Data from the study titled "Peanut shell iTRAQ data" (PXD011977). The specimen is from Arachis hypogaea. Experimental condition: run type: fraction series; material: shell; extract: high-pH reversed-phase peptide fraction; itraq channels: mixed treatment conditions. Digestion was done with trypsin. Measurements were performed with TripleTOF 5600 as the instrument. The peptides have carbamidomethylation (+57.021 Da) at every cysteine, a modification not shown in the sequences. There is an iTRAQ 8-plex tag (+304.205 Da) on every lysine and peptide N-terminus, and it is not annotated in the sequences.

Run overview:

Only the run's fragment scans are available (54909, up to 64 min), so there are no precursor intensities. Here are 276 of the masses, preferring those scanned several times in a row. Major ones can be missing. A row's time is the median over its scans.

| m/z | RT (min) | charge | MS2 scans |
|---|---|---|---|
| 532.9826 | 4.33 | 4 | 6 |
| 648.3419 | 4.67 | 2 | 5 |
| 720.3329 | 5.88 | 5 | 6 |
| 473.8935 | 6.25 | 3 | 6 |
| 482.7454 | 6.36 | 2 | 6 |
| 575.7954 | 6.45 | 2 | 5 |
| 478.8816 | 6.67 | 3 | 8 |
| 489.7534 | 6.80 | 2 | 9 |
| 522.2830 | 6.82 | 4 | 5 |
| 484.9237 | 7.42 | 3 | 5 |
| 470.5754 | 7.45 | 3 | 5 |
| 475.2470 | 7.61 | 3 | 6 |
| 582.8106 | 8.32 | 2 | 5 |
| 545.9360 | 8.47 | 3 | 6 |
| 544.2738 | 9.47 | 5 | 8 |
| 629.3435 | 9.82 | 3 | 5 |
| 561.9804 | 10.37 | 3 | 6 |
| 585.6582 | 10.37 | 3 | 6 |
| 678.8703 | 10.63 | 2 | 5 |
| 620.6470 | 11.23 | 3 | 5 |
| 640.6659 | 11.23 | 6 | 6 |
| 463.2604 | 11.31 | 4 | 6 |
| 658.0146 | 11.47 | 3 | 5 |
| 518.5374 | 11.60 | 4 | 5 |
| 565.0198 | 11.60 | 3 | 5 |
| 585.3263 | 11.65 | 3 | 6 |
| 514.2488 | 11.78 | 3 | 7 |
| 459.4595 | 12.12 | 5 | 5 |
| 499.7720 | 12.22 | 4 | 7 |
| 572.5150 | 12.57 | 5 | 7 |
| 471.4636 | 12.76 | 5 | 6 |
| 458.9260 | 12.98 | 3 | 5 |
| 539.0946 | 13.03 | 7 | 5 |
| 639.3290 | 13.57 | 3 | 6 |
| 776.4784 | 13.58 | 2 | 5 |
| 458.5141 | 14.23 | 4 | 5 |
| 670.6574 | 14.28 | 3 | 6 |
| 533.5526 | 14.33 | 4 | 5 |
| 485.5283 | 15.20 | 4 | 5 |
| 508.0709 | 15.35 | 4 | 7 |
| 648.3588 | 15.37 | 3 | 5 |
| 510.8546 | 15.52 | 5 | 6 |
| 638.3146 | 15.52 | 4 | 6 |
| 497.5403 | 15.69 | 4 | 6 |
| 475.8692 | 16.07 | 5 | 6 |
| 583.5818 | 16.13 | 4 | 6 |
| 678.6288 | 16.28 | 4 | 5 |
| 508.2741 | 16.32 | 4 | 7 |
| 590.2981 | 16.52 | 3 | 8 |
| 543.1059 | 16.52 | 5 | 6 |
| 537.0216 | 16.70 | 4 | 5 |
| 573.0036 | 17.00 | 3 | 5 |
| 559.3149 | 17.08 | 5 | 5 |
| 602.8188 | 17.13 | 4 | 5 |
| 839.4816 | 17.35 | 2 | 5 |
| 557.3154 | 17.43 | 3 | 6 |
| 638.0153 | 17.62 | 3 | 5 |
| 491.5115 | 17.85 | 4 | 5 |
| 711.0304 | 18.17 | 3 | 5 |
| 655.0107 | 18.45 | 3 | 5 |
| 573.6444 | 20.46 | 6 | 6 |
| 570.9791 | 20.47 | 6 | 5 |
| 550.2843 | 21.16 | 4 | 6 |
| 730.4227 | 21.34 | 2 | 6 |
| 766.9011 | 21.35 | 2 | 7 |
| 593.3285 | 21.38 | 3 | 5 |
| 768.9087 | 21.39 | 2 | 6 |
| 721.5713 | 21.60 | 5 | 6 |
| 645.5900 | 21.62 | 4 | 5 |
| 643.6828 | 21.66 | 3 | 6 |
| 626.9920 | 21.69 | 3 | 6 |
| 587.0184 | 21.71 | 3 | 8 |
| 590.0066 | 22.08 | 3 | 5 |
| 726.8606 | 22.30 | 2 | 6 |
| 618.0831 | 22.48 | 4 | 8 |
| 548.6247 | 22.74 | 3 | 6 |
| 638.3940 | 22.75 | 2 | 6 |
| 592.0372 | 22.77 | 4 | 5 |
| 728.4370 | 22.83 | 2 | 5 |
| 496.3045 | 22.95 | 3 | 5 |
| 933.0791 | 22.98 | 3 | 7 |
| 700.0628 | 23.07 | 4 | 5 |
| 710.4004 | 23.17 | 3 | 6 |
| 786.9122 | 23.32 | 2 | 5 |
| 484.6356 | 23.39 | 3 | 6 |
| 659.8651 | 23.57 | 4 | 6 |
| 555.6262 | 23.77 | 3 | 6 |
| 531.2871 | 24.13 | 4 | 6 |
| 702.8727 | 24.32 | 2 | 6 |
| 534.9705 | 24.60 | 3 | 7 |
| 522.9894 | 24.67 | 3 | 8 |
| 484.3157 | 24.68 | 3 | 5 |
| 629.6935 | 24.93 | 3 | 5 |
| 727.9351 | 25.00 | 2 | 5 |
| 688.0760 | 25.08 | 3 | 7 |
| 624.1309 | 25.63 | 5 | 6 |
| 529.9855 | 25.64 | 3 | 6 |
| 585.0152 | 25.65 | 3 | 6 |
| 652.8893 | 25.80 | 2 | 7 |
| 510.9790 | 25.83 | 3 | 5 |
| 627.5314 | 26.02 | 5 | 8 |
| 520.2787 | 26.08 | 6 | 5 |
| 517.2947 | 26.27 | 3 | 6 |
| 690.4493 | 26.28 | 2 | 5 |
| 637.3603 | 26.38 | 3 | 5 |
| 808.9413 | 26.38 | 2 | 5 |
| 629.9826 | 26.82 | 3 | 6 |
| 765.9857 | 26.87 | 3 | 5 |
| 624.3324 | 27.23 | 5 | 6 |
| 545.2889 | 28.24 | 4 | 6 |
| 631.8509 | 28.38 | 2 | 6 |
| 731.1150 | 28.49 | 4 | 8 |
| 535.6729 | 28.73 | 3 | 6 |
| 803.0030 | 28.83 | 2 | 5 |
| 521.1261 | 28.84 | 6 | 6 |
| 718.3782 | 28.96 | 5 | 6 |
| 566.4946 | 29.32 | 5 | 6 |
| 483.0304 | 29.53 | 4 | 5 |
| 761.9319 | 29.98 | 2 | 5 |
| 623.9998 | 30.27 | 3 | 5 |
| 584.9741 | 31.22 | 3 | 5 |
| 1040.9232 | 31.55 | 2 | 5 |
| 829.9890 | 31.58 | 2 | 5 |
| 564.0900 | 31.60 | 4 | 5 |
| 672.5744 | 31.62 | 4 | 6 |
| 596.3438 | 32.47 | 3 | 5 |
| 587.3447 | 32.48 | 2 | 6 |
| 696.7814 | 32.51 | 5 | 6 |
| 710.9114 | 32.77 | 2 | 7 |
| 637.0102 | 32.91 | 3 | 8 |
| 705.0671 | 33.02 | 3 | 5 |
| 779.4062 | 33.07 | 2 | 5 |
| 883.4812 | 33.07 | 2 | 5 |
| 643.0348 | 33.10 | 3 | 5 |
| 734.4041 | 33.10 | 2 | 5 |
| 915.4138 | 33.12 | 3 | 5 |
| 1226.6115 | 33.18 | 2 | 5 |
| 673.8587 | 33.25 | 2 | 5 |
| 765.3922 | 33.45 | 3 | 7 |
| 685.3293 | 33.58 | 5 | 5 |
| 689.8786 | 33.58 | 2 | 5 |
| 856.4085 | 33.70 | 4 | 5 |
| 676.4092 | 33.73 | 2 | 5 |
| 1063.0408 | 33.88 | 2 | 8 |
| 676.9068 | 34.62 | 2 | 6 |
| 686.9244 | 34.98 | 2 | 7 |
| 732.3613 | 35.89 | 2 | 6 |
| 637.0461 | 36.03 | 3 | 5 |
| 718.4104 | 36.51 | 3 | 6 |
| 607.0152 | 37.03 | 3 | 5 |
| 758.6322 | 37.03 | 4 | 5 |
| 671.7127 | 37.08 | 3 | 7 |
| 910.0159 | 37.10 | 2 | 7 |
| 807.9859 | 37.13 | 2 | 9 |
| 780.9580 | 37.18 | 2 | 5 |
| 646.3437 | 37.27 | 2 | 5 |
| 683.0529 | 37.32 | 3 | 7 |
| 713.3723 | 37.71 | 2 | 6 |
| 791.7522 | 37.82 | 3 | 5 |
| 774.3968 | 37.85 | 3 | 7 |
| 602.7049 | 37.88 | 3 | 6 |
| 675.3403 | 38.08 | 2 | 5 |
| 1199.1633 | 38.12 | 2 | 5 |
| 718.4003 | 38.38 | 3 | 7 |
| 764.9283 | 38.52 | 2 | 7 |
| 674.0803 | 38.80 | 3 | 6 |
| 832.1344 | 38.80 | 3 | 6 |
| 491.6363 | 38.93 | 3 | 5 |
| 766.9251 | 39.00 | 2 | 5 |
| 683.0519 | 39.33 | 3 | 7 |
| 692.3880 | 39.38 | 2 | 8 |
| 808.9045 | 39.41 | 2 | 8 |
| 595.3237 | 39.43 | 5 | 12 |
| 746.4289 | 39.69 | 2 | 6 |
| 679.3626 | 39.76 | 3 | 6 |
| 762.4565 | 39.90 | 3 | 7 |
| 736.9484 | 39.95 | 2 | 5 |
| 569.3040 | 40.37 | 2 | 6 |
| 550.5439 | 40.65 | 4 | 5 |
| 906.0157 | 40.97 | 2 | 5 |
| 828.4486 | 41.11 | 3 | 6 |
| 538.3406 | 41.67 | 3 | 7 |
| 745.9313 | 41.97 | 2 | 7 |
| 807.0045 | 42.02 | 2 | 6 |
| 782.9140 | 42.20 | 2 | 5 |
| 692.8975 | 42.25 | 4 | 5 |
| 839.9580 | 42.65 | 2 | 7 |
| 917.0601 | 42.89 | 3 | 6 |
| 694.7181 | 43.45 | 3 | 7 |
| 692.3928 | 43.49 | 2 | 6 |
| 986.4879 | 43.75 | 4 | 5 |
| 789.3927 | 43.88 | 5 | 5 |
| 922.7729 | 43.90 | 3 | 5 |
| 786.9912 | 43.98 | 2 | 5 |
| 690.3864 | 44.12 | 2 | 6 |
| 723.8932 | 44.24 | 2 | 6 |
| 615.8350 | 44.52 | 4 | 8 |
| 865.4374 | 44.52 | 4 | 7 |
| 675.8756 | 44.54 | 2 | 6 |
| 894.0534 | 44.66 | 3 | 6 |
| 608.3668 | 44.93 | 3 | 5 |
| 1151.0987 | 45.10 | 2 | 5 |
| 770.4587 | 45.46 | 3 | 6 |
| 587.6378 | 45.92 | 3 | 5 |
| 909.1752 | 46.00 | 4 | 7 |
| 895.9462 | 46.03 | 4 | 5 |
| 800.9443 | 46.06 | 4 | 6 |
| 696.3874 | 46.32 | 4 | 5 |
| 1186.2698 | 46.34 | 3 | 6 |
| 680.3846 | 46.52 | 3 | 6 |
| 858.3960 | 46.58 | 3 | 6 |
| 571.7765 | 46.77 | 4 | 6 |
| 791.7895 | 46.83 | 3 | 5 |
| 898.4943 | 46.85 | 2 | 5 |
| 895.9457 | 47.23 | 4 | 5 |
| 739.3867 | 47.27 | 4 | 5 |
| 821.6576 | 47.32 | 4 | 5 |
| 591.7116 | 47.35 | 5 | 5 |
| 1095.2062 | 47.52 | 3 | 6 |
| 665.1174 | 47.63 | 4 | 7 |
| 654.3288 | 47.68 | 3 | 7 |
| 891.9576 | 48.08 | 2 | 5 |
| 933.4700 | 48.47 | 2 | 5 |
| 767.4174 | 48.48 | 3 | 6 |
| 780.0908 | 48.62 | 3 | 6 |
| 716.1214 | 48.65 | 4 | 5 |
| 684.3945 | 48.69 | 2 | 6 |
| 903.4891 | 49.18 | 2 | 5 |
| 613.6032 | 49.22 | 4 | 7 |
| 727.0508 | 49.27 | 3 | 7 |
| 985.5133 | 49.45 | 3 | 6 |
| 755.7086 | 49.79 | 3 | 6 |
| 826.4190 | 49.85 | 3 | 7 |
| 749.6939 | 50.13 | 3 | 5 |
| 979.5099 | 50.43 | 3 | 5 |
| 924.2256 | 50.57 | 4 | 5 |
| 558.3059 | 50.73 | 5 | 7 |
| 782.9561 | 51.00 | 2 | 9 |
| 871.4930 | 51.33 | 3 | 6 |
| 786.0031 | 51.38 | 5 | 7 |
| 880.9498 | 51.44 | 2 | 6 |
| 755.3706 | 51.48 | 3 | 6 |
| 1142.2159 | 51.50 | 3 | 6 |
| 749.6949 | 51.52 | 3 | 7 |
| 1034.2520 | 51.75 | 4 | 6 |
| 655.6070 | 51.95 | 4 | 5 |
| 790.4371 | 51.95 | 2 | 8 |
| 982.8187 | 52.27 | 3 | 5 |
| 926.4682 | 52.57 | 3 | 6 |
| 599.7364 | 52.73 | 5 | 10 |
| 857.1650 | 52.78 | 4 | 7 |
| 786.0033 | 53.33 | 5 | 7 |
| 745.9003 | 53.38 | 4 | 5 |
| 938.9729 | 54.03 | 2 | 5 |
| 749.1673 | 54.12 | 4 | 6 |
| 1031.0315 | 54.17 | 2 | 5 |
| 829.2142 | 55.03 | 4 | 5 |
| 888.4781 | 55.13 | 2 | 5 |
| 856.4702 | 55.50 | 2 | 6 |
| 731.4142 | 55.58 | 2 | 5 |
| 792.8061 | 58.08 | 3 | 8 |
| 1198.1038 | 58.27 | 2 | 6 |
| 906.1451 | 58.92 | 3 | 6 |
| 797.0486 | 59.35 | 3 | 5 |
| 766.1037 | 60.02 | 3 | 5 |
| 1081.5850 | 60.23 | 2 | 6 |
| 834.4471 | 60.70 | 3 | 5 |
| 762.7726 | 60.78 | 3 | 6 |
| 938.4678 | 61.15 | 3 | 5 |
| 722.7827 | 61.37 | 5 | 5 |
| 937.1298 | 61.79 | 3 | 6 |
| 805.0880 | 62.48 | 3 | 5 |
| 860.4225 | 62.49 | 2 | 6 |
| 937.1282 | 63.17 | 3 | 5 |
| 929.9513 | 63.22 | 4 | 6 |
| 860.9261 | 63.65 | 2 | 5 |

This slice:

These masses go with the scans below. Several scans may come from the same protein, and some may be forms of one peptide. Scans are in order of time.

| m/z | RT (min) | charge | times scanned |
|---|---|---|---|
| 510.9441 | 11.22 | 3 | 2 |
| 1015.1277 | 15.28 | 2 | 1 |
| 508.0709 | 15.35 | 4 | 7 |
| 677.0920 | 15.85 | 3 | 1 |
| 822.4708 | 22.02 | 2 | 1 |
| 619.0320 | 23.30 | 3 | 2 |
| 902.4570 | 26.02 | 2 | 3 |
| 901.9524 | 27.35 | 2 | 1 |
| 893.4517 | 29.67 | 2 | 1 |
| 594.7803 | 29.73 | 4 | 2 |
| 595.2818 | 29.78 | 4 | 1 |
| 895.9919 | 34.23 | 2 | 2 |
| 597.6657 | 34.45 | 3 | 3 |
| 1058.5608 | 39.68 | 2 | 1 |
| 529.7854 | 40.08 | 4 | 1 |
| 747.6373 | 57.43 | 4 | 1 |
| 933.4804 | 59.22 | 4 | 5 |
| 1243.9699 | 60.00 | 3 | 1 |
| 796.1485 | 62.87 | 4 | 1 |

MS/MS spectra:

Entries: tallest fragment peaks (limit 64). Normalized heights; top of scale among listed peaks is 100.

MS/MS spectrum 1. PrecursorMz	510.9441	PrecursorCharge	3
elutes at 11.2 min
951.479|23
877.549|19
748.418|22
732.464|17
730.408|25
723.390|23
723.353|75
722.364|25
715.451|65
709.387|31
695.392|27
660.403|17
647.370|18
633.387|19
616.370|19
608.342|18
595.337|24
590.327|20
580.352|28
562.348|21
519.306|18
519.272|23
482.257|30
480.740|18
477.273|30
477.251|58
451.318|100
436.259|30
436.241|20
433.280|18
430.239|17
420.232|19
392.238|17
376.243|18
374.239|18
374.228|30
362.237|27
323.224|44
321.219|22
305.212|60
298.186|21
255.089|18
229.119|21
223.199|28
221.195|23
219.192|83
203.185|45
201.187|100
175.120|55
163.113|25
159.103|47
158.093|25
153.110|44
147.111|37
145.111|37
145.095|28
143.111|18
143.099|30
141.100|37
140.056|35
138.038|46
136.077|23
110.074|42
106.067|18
Peak labels:
305.212,cleaved tag
436.259,b1
451.318,y1
562.348,y2-H2O
580.352,y2
590.327,b3-H2O
608.342,b3
695.392,y3
723.353,b4
951.479,b6
Leading candidate: MTADIDEK
ID confidence: very strong
Protein: Maf-like protein (Ahy_B08g090283, A0A444XZW7)

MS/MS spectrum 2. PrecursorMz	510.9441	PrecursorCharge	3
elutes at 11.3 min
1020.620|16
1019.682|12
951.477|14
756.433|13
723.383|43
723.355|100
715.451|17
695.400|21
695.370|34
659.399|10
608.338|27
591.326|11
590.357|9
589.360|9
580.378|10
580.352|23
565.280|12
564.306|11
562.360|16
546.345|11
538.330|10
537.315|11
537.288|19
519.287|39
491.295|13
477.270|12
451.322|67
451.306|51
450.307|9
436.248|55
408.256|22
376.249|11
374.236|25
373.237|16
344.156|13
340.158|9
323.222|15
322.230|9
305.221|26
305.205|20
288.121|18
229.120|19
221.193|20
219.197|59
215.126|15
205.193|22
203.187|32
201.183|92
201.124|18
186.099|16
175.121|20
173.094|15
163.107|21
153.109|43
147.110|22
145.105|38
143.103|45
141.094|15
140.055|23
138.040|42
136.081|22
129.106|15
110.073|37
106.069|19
Same precursor as scan 1 and at about the same time. The peaks in common include scan 1's b1, b3, b4, b6, y1, y2 and y3.
Peak labels:
288.121,int TAD
408.256,a1
436.248,b1
451.322,y1
519.287,b2-H2O
562.360,y2-H2O
580.352,y2
608.338,b3
695.370,a4
695.400,y3
723.355,b4
951.477,b6
Leading candidate: MTADIDEK
ID confidence: very strong
Protein: Maf-like protein (Ahy_B08g090283, A0A444XZW7)

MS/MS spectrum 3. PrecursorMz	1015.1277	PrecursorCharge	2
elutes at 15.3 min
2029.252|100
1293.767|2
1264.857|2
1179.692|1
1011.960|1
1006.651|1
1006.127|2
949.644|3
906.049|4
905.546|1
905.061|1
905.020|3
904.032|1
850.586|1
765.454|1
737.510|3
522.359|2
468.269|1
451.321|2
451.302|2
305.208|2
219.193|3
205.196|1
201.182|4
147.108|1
Peak labels:
451.321,y1
522.359,y2
737.510,b1
765.454,y4
850.586,b2
1006.127,parent-H2O^2
1006.651,parent-NH3^2
1179.692,y8
1264.857,b6
Leading candidate: KIVTTLNEAK
ID confidence: strong
Protein: Triosephosphate isomerase (Ahy_A08g039181, A0A445BVJ1)

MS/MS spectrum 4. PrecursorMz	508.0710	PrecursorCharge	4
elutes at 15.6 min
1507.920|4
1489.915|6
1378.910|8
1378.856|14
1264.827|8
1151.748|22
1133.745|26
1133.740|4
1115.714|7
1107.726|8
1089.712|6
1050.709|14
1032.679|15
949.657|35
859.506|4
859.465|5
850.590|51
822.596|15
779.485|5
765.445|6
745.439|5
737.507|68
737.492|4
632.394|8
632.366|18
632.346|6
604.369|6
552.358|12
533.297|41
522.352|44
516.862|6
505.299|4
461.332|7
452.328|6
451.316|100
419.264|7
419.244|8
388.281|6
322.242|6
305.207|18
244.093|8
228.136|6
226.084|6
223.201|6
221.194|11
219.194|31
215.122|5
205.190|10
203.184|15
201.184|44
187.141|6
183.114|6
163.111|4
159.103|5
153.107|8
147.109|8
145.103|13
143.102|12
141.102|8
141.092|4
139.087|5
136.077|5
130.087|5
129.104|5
Same neutral mass as scan 3, in a different charge state and at about the same time. Recurring here: that scan's b1, b2, y1, y2 and y4.
Peak labels:
244.093,int NE
451.316,y1
522.352,y2
737.507,b1
765.445,y4
822.596,a2
850.590,b2
949.657,b3
1050.709,b4
1133.745,b5-H2O
1151.748,b5
1264.827,b6
1489.915,b8-H2O
1507.920,b8
Leading candidate: KIVTTLNEAK
ID confidence: very strong
Protein: Triosephosphate isomerase (Ahy_A08g039181, A0A445BVJ1)

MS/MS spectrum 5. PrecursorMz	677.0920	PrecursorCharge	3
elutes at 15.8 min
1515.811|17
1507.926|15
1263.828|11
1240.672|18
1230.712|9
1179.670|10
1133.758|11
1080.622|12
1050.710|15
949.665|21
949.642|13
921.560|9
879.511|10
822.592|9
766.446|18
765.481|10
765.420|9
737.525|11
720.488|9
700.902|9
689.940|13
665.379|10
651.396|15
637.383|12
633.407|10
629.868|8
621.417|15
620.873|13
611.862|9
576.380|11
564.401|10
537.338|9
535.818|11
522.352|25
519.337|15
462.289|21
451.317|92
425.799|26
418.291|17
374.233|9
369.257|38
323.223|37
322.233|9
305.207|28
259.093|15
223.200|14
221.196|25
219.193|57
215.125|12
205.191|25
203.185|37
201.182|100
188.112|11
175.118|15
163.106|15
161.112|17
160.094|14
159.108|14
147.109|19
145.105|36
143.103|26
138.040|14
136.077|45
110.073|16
The same neutral mass as scan 4, in a different charge state and at about the same time. The peaks in common include that scan's b3, b4, b8, y1 and y2.
Peak labels:
369.257,b1^2
425.799,b2^2
451.317,y1
522.352,y2
576.380,b5^2
651.396,y3
689.940,b7^2
737.525,b1
822.592,a2
949.665,b3
1050.710,b4
1080.622,y7
1133.758,b5-H2O
1179.670,y8
1507.926,b8
Leading candidate: KIVTTLNEAK
ID confidence: very strong
Protein: Triosephosphate isomerase (Ahy_A08g039181, A0A445BVJ1)

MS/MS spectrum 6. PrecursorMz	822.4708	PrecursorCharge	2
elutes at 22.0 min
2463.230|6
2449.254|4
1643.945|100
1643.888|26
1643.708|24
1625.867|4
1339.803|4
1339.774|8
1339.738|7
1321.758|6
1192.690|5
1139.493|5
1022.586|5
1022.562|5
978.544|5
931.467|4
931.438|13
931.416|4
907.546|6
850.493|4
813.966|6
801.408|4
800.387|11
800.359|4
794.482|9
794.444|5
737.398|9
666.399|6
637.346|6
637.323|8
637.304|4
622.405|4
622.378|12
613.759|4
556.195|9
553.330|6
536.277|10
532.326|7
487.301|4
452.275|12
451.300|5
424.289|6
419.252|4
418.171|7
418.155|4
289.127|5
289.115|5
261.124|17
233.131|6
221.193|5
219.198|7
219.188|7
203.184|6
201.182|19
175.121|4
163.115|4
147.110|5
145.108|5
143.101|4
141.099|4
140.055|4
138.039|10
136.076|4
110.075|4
Peak labels:
424.289,a1
452.275,b1
553.330,b2
622.378,y3
737.398,y4
794.482,b4
813.966,parent-NH3^2
850.493,y5
907.546,b5
978.544,y6
1022.586,b6
1192.690,y8
1643.945,parent
Leading candidate: FTLQLN(deam)GKN
ID confidence: very strong
Protein: NAD(P)H dehydrogenase (quinone) (Ahy_A05g022130, A0A445CZQ9)

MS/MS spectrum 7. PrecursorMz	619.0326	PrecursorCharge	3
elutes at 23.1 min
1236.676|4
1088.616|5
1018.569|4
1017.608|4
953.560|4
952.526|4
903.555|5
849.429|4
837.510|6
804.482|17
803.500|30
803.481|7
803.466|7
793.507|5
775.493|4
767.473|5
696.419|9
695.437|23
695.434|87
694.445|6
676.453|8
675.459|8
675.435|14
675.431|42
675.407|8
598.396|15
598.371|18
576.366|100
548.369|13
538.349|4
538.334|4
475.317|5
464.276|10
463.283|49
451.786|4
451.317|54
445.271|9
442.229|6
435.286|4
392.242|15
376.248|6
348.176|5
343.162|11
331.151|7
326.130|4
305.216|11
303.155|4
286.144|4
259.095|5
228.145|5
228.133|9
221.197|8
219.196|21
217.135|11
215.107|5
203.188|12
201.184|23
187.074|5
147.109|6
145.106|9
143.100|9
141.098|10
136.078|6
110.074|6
Peak labels:
228.133,int VQ
343.162,int QVD
392.242,b1
435.286,a2
442.229,int VQVD
445.271,b2-H2O
451.317,y1
463.283,b2
548.369,a3
576.366,b3
598.396,y2
675.435,b4
695.437,y3
696.419,y10^2
775.493,a5
803.500,b5
837.510,y5
952.526,y6
1017.608,b7
1088.616,b8
Leading candidate: SAIVQVDAAPFK with an M+1 precursor
ID confidence: strong
Protein: 40S ribosomal protein S8 (Ahy_A01g004643, A0A445EWS2)

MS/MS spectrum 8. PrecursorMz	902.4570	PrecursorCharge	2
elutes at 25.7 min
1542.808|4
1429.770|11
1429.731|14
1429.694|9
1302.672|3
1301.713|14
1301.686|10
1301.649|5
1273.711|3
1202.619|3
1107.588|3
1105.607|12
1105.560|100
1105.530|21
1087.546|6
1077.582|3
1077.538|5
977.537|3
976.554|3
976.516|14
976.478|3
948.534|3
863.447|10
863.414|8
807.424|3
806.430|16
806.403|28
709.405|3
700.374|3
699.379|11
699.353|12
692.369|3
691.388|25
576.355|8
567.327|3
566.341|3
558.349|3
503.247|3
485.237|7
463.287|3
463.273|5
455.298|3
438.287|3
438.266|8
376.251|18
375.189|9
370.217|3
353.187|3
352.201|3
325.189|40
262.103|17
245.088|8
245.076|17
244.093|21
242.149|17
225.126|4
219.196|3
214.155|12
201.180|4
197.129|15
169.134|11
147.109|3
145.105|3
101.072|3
Peak labels:
101.072,Q immonium
169.134,int PV-CO
197.129,int PV
214.155,int QI-CO
242.149,int QI
244.093,y2-H2O
245.076,y2-NH3
262.103,y2
325.189,int PVQ
375.189,y3
376.251,b1
463.287,b2
485.237,y4-H2O
503.247,y4
558.349,b3-H2O
576.355,b3
691.388,b4
699.379,y6
806.430,b5
863.447,b6
948.534,a7
976.516,b7
1087.546,b8-H2O
1105.560,b8
1202.619,b9
1301.686,b10
1429.731,b11
1542.808,b12
Leading candidate: ASIDN(deam)GLEPVQIQD
ID confidence: very strong
Protein: Uncharacterized protein (Ahy_A05g021779, A0A445CYG4)

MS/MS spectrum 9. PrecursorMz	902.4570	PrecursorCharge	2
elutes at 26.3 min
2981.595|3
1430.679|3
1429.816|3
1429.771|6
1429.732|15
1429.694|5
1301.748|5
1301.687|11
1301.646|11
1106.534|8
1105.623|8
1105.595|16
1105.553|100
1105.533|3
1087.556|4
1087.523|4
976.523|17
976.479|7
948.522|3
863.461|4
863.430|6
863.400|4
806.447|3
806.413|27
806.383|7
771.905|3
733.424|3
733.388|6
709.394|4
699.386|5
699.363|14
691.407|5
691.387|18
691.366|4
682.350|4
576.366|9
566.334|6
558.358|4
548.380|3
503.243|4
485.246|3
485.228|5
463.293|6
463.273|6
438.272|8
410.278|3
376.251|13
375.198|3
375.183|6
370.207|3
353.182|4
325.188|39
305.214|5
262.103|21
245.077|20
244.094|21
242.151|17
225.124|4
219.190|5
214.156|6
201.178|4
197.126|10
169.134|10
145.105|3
The same precursor as scan 8. Recurring here: that scan's b7, b8, b10, b11, y2, y3, y4 and y6.
Peak labels:
169.134,int PV-CO
197.126,int PV
244.094,y2-H2O
245.077,y2-NH3
262.103,y2
370.207,int QIQ
375.183,y3
376.251,b1
463.273,b2
485.228,y4-H2O
503.243,y4
548.380,a3
558.358,b3-H2O
576.366,b3
682.350,y6-NH3
691.387,b4
699.363,y6
806.413,b5
863.430,b6
948.522,a7
976.523,b7
1087.556,b8-H2O
1105.553,b8
1301.687,b10
1429.732,b11
Leading candidate: ASIDN(deam)GLEPVQIQD
ID confidence: very strong
Protein: Uncharacterized protein (Ahy_A05g021779, A0A445CYG4)

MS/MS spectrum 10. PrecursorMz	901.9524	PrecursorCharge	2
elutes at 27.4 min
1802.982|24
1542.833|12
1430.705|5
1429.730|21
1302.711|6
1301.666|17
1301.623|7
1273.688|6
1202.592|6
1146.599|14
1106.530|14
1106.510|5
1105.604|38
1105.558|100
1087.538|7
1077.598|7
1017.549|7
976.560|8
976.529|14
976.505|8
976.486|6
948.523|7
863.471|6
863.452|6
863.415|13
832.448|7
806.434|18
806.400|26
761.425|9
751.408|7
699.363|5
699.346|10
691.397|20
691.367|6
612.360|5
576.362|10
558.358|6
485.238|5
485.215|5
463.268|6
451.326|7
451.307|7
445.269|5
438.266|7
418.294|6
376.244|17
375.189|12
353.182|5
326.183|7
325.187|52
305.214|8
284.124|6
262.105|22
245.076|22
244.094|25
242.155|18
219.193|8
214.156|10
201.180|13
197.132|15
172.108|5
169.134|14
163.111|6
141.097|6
Compared with scan 8, the neutral mass is about 1.01 Da lighter. Shared peaks include that scan's b1, b3, b4, y2, y3 and y6.
Peak labels:
244.094,y2-H2O
245.076,y2-NH3
262.105,y2
305.214,cleaved tag
375.189,y3
376.244,b1
445.269,b2-H2O
485.238,y4-H2O
558.358,b3-H2O
576.362,b3
691.397,b4
699.363,y6
1087.538,b8-NH3
Leading candidate: ASIDNGLEPVQIQD
ID confidence: strong
Protein: Uncharacterized protein (Ahy_A05g021779, A0A445CYG4)

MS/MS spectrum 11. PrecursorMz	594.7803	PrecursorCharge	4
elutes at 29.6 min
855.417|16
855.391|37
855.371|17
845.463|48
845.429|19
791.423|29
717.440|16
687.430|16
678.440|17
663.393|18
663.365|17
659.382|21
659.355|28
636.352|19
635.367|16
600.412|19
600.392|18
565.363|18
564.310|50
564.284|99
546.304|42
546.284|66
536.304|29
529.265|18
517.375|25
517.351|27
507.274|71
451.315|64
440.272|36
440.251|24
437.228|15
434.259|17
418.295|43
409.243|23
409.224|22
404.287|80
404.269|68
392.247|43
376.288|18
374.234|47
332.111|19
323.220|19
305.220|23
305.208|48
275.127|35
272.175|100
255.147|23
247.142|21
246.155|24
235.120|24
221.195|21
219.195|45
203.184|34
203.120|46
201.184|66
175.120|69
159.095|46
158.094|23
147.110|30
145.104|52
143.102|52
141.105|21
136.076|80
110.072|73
Peak labels:
110.072,H immonium
158.094,y1-NH3
159.095,W immonium
175.120,y1
255.147,y2-NH3
272.175,y2
332.111,int DDT
392.247,b1
409.224,y3
507.274,b2
529.265,y4-NH3
536.304,a3
546.284,y4
564.284,b3
635.367,a4
659.382,y5
663.365,b4
791.423,b5
845.463,y6
Leading candidate: SN(deam)GVQFMDDTMWLHHPR
ID confidence: very strong
Protein: Uncharacterized protein (Ahy_A05g021779, A0A445CYG4)

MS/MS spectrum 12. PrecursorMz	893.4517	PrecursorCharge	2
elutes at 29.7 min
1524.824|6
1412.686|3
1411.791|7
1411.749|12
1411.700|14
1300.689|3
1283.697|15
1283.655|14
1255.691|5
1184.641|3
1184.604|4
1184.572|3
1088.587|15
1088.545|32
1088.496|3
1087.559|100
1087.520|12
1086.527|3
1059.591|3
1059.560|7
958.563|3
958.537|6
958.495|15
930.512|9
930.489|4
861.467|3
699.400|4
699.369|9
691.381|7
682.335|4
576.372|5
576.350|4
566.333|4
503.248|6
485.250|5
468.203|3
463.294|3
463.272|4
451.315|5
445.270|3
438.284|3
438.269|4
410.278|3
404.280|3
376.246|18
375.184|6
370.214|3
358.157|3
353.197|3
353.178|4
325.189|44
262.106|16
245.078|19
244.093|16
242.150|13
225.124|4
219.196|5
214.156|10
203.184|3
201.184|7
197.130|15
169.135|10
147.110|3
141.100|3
Against scan 10, this peptide measures about 17.00 Da lighter. The peaks in common include scan 10's b1, b3, b4, y2, y3 and y6.
Peak labels:
169.135,int PV-CO
197.130,int PV
214.156,int QI-CO
242.150,int QI
244.093,y2-H2O
245.078,y2-NH3
262.106,y2
325.189,int PVQ
358.157,y3-NH3
375.184,y3
376.246,b1
438.269,int PVQI
445.270,b2-H2O
503.248,y4
566.333,int PVQIQ
576.372,b3
682.335,y6-NH3
691.381,b4
699.369,y6
1059.560,a8
1087.559,b8
1184.604,b9
1255.691,a10
1283.697,b10
1411.749,b11
1524.824,b12
Leading candidate: ASIDN(-nh3)GLEPVQIQD
ID confidence: moderate
Protein: Uncharacterized protein (Ahy_A05g021779, A0A445CYG4), if the peptide is right

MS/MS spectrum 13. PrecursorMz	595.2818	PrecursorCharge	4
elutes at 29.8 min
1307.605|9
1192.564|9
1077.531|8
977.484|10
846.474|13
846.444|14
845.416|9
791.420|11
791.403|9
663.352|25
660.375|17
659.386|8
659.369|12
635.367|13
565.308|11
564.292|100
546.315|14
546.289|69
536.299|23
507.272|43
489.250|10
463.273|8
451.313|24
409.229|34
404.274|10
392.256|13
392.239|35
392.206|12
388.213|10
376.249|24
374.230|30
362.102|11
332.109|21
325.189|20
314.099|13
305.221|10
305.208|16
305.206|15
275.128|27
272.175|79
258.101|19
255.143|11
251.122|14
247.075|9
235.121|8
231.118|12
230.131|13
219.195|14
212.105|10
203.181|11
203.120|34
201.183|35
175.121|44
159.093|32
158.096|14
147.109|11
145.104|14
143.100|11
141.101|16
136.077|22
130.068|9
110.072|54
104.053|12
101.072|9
Peak labels:
101.072,Q immonium
104.053,M immonium
110.072,H immonium
159.093,W immonium
175.121,y1
235.121,int HP
247.075,int MD
255.143,y2-NH3
272.175,y2
314.099,int DDT-H2O
332.109,int DDT
362.102,int MDD
392.206,y3-NH3
392.239,b1
409.229,y3
507.272,b2
536.299,a3
546.289,y4
564.292,b3
635.367,a4
659.369,y5
660.375,y5+i
663.352,b4
791.420,b5
1077.531,y8
1192.564,y9
1307.605,y10
Leading candidate: SN(deam)GVQFMDDTMWLHHPR with an M+2 precursor
ID confidence: strong
Protein: Uncharacterized protein (Ahy_A05g021779, A0A445CYG4)

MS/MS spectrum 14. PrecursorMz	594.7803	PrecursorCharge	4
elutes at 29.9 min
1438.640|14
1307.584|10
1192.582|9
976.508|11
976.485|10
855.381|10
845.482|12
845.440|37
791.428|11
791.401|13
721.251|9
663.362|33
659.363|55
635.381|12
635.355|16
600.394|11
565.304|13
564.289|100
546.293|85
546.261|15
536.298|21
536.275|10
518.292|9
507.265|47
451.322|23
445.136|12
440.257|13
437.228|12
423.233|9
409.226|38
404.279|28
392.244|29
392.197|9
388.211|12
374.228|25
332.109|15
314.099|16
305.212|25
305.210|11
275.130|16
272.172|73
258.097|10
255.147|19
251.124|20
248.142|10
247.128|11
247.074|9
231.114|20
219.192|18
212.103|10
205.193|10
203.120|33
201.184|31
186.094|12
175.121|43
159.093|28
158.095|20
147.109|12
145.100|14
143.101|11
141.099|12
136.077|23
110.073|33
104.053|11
The same precursor as scan 11 and at about the same time. Recurring here: scan 11's b2, b3, b4, b5, y1, y2, y3 and y4.
Peak labels:
104.053,M immonium
110.073,H immonium
158.095,y1-NH3
159.093,W immonium
175.121,y1
247.074,int MD
255.147,y2-NH3
272.172,y2
305.212,cleaved tag
314.099,int DDT-H2O
332.109,int DDT
388.211,int LHH
392.197,y3-NH3
392.244,b1
409.226,y3
423.233,y6^2
437.228,int WLH
507.265,b2
536.298,a3
546.293,y4
564.289,b3
659.363,y5
663.362,b4
791.428,b5
845.440,y6
976.485,y7
1192.582,y9
1307.584,y10
1438.640,y11
Leading candidate: SN(deam)GVQFMDDTMWLHHPR
ID confidence: very strong
Protein: Uncharacterized protein (Ahy_A05g021779, A0A445CYG4)

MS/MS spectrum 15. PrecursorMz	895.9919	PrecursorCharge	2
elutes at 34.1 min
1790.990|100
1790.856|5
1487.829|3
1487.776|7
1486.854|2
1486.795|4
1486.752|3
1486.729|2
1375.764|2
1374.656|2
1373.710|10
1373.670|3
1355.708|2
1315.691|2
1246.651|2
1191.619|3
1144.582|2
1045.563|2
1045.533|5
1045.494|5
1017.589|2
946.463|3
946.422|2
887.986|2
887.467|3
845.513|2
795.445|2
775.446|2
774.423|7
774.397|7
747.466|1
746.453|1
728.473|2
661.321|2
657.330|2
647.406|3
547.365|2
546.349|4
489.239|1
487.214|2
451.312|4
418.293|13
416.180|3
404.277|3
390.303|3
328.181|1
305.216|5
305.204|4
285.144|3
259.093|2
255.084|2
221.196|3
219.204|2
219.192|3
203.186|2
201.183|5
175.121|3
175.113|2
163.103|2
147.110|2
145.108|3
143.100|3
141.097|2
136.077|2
Peak labels:
175.121,y1
390.303,a1
416.180,int TQGE
418.293,b1
489.239,y4
546.349,b2
647.406,b3
661.321,y6
728.473,b4-H2O
774.423,y7
946.463,y9
1017.589,b7
1045.533,y10
1144.582,y11
1355.708,y13-H2O
1373.710,y13
1487.829,b12
1790.990,parent
Leading candidate: IQTVVGDIATQGER
ID confidence: moderate
Other possibilities: IQTVVGDLATQGER - very weak
Mass alone cannot separate the I and L versions.
Protein: C2 domain-containing protein (Ahy_A02g010083, A0A445EJ13)

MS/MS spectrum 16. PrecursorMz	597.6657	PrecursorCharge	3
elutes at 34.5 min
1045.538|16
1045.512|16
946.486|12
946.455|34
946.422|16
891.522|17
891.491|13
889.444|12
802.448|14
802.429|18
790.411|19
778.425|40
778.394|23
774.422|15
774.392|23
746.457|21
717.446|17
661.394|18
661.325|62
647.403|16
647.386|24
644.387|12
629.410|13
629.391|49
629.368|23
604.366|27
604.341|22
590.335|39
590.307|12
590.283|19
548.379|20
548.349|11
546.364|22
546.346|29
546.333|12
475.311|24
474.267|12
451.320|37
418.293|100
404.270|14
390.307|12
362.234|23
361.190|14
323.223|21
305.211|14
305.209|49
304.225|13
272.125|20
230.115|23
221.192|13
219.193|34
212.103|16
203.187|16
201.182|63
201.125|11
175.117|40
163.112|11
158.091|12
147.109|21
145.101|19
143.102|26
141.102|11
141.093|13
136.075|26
Peak labels:
158.091,y1-NH3
175.117,y1
272.125,int VGD
305.211,cleaved tag
361.190,y3
390.307,a1
418.293,b1
546.364,b2
590.283,y5
629.391,b3-H2O
647.403,b3
661.325,y6
746.457,b4
774.422,y7
889.444,y8
946.455,y9
1045.538,y10
Leading candidate: IQTVVGDIATQGER
ID confidence: moderate
Other possibilities: IQTVVGDLATQGER - very weak
Mass alone cannot separate the I and L versions.
Protein: C2 domain-containing protein (Ahy_A02g010083, A0A445EJ13)

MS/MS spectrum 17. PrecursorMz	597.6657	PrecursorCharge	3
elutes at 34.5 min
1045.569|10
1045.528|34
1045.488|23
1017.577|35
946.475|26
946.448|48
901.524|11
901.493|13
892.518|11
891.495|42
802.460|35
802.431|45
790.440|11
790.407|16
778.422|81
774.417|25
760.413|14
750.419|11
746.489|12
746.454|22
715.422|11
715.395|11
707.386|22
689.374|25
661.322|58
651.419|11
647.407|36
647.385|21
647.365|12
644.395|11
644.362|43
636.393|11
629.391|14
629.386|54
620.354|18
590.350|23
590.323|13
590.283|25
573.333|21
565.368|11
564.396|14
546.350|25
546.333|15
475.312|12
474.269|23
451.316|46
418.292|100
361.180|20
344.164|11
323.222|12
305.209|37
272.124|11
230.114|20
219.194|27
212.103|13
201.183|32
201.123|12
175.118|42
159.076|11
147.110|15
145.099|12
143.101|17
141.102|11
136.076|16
Peak labels:
175.118,y1
272.124,int VGD
305.209,cleaved tag
361.180,y3
418.292,b1
546.350,b2
590.283,y5
629.391,b3-H2O
647.407,b3
661.322,y6
746.454,b4
946.448,y9
1017.577,b7
1045.528,y10
Leading candidate: IQTVVGDIATQGER
ID confidence: moderate
Other possibilities: IQTVVGDLATQGER - very weak
Mass alone cannot separate the I and L versions.
Protein: C2 domain-containing protein (Ahy_A02g010083, A0A445EJ13)

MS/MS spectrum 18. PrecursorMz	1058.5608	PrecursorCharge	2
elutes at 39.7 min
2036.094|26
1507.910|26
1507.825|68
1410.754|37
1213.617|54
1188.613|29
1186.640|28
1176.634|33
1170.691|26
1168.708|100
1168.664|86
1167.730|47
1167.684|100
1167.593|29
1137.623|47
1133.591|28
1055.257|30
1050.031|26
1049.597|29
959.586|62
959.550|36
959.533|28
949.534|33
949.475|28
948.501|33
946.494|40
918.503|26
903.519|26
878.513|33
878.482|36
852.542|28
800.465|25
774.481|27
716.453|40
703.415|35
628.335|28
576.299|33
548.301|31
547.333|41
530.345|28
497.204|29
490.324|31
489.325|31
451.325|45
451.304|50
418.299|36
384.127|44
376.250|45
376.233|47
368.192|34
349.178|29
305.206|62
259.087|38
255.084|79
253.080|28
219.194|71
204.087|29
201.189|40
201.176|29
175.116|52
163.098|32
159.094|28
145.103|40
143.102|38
Peak labels:
175.116,y1
418.299,b1
547.333,b2
628.335,y5-NH3
774.481,b4
903.519,b5
1213.617,y10
Leading candidate: IENIEGLNHFDEILR
ID confidence: strong
Protein: Pyruvate kinase (Ahy_B09g098675, A0A444XSJ2)

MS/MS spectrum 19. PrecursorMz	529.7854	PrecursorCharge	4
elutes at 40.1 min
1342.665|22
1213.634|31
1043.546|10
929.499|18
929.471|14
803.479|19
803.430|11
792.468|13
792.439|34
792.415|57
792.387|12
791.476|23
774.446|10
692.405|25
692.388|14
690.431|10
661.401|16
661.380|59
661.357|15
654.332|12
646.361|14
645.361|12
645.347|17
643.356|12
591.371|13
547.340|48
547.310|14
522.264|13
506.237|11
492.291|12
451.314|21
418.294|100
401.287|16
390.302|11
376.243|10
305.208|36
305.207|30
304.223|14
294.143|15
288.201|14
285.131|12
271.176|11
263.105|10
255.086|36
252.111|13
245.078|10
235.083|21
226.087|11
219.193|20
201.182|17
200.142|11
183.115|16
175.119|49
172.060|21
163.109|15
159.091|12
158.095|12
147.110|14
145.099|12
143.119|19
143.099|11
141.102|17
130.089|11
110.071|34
Same neutral mass as scan 18, at another charge and at about the same time. Recurring here: that scan's b1, b2, y1 and y10.
Peak labels:
110.071,H immonium
158.095,y1-NH3
175.119,y1
245.078,int DE
252.111,int NH
271.176,y2-NH3
285.131,int HF
288.201,y2
390.302,a1
401.287,y3
418.294,b1
522.264,y8^2
547.340,b2
645.361,y5
661.380,b3
792.415,y6
929.471,y7
1043.546,y8
1213.634,y10
1342.665,y11
Leading candidate: IENIEGLNHFDEILR
ID confidence: very strong
Protein: Pyruvate kinase (Ahy_B09g098675, A0A444XSJ2)

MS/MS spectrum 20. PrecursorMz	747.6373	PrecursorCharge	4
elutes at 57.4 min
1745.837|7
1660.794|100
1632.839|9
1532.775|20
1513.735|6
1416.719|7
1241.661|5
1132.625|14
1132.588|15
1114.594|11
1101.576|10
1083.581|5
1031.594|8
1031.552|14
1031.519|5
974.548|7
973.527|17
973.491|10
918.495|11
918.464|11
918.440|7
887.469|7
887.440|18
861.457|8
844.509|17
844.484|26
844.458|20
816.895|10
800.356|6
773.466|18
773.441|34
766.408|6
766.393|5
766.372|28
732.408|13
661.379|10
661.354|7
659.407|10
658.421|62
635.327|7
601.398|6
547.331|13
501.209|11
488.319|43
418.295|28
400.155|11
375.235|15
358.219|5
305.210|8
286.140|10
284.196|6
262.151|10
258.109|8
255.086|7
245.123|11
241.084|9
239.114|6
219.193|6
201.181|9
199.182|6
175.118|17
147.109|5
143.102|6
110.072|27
Peak labels:
110.072,H immonium
175.118,y1
239.114,int TH
245.123,y2-NH3
258.109,int QE
262.151,y2
284.196,int GII
286.140,int DGI
305.210,cleaved tag
375.235,y3
418.295,b1
488.319,y4
501.209,int THFD
547.331,b2
601.398,y5
635.327,b9^2
658.421,y6
661.379,b3
732.408,b4
766.393,b11^2
773.441,y7
844.484,y8
861.457,b5
887.440,b13^2
918.495,b6
973.527,y9
1031.552,b7
1083.581,y10-H2O
1101.576,y10
1114.594,b8-H2O
1132.625,b8
1416.719,b10
1513.735,b11-H2O
1660.794,b12
Leading candidate: IENAEGLTHFDEILQEADGIILSR
ID confidence: very strong
Protein: a variant or close relative of Pyruvate kinase (Ahy_B09g098675, A0A444XSJ2)

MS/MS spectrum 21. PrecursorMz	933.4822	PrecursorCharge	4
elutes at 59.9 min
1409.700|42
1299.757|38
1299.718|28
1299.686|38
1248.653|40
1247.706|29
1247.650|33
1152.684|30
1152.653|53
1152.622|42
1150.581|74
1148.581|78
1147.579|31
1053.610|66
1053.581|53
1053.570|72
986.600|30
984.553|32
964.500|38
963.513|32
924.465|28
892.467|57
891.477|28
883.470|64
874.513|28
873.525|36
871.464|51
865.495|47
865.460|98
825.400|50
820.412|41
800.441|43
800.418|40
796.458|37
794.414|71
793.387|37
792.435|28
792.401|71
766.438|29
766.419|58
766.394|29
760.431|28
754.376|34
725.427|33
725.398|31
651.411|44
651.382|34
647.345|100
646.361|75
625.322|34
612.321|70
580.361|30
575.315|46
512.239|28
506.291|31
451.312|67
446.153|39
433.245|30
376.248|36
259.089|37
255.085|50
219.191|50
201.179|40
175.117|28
Peak labels:
433.245,y5^2
446.153,int SNED
451.312,y1
580.361,y2
612.321,b3
651.411,y3
725.427,b4
766.419,y4
796.458,b5
865.460,b6-H2O
865.495,y5
883.470,b6
1053.581,b8
1152.653,b9
1299.718,b10
1409.700,y10
Leading candidate: GYSIASLGVFPGVEELEAVVSNEDVVN(deam)AEK
ID confidence: strong
Protein: Stress-response A/B barrel domain-containing protein (Ahy_A01g001696, A0A445EPH2)

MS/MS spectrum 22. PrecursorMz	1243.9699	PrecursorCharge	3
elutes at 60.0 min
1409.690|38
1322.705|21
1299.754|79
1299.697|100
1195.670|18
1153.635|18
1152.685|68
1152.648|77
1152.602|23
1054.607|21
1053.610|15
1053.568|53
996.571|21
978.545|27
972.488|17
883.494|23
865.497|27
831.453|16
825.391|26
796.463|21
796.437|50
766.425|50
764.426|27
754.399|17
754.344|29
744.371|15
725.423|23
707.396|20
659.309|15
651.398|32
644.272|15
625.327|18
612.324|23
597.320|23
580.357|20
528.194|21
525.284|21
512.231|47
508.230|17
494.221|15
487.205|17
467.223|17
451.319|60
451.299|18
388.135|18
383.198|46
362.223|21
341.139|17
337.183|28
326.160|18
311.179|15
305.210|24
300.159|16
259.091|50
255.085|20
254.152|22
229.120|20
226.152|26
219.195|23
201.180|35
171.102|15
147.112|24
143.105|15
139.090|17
Against scan 21, this peptide measures about 1.01 Da lighter. Shared peaks include scan 21's b3, b4, b5, b8, b9, y1, y2 and y3.
Peak labels:
254.152,int PGV
305.210,cleaved tag
451.319,y1
580.357,y2
612.324,b3
651.398,y3
707.396,b4-H2O
725.423,b4
754.399,y11^2
796.463,b5
883.494,b6
978.545,b7-H2O
996.571,b7
1053.568,b8
1152.648,b9
Leading candidate: GYSIASLGVFPGVEELEAVVSNEDVVNAEK
ID confidence: strong
Protein: Stress-response A/B barrel domain-containing protein (Ahy_A01g001696, A0A445EPH2)

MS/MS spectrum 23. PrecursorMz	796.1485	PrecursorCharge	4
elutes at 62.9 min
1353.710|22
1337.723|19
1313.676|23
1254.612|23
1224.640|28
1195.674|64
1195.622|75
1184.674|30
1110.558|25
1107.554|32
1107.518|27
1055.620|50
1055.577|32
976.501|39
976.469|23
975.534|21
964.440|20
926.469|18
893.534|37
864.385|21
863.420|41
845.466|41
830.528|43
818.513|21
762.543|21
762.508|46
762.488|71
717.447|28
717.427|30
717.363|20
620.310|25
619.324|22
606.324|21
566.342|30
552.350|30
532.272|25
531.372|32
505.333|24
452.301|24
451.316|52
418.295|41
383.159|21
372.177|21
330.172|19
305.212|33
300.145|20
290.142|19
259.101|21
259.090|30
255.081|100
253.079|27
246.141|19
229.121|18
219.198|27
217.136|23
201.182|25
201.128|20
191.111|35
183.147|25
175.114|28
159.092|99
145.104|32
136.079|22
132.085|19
Peak labels:
159.092,W immonium
290.142,y2
305.212,cleaved tag
532.272,y4
606.324,b2
717.363,b3-NH3
845.466,y7
863.420,b4
976.501,b5
1055.620,y9
1107.554,b6
1184.674,y10
1224.640,y21^2
1254.612,b7
1313.676,y11
Leading candidate: WDQELMFVAAEPFEEPLLLSIEDR
ID confidence: very strong
Protein: C2 domain-containing protein (Ahy_A02g010083, A0A445EJ13)

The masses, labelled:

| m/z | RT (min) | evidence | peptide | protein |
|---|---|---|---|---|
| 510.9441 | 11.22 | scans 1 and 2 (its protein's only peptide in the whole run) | MTADIDEK | Maf-like protein (A0A444XZW7) (rests on one peptide) |
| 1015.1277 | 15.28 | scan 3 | KIVTTLNEAK | Triosephosphate isomerase (A0A445BVJ1) |
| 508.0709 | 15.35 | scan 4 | KIVTTLNEAK | Triosephosphate isomerase (A0A445BVJ1) |
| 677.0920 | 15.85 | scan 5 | KIVTTLNEAK | Triosephosphate isomerase (A0A445BVJ1) |
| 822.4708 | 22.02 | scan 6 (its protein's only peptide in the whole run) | FTLQLN(deam)GKN | NAD(P)H dehydrogenase (quinone) (A0A445CZQ9) (rests on one peptide) |
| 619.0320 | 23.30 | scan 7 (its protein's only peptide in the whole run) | SAIVQVDAAPFK with an M+1 precursor | 40S ribosomal protein S8 (A0A445EWS2) (rests on one peptide) |
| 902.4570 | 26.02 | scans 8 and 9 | ASIDN(deam)GLEPVQIQD | Uncharacterized protein (A0A445CYG4) |
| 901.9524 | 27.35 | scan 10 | ASIDNGLEPVQIQD | Uncharacterized protein (A0A445CYG4) |
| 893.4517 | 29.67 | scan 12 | ASIDN(-nh3)GLEPVQIQD (uncertain) | Uncharacterized protein (A0A445CYG4), if the peptide is right |
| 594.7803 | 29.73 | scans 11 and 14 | SN(deam)GVQFMDDTMWLHHPR | Uncharacterized protein (A0A445CYG4) |
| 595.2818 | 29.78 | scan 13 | SN(deam)GVQFMDDTMWLHHPR with an M+2 precursor | Uncharacterized protein (A0A445CYG4) |
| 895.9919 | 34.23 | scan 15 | IQTVVGDIATQGER (I or L uncertain) | C2 domain-containing protein (A0A445EJ13) |
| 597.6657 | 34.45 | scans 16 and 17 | IQTVVGDIATQGER (I or L uncertain) | C2 domain-containing protein (A0A445EJ13) |
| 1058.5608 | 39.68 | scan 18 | IENIEGLNHFDEILR | Pyruvate kinase (A0A444XSJ2) |
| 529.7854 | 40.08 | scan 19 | IENIEGLNHFDEILR | Pyruvate kinase (A0A444XSJ2) |
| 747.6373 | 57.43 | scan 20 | IENAEGLTHFDEILQEADGIILSR | a variant or close relative of Pyruvate kinase (A0A444XSJ2) |
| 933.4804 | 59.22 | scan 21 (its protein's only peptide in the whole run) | GYSIASLGVFPGVEELEAVVSNEDVVN(deam)AEK | Stress-response A/B barrel domain-containing protein (A0A445EPH2) (rests on one peptide) |
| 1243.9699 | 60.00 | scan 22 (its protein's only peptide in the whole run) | GYSIASLGVFPGVEELEAVVSNEDVVNAEK | Stress-response A/B barrel domain-containing protein (A0A445EPH2) (rests on one peptide) |
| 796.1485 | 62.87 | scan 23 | WDQELMFVAAEPFEEPLLLSIEDR | C2 domain-containing protein (A0A445EJ13) |

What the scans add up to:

- Scans 8, 9, 10, 11, 13 and 14: 2 peptides of Uncharacterized protein (Ahy_A05g021779, A0A445CYG4). These scans cover residues 121-137 and 349-362 of its 362 residues. Scan 12 may belong here too.
- Scans 15, 16, 17 and 23: 2 peptides of C2 domain-containing protein (Ahy_A02g010083, A0A445EJ13). These scans cover residues 478-501 and 920-933 of its 1005 residues.
- Scans 18, 19 and 20: 2 peptides of Pyruvate kinase (Ahy_B09g098675, A0A444XSJ2) or of its close relatives.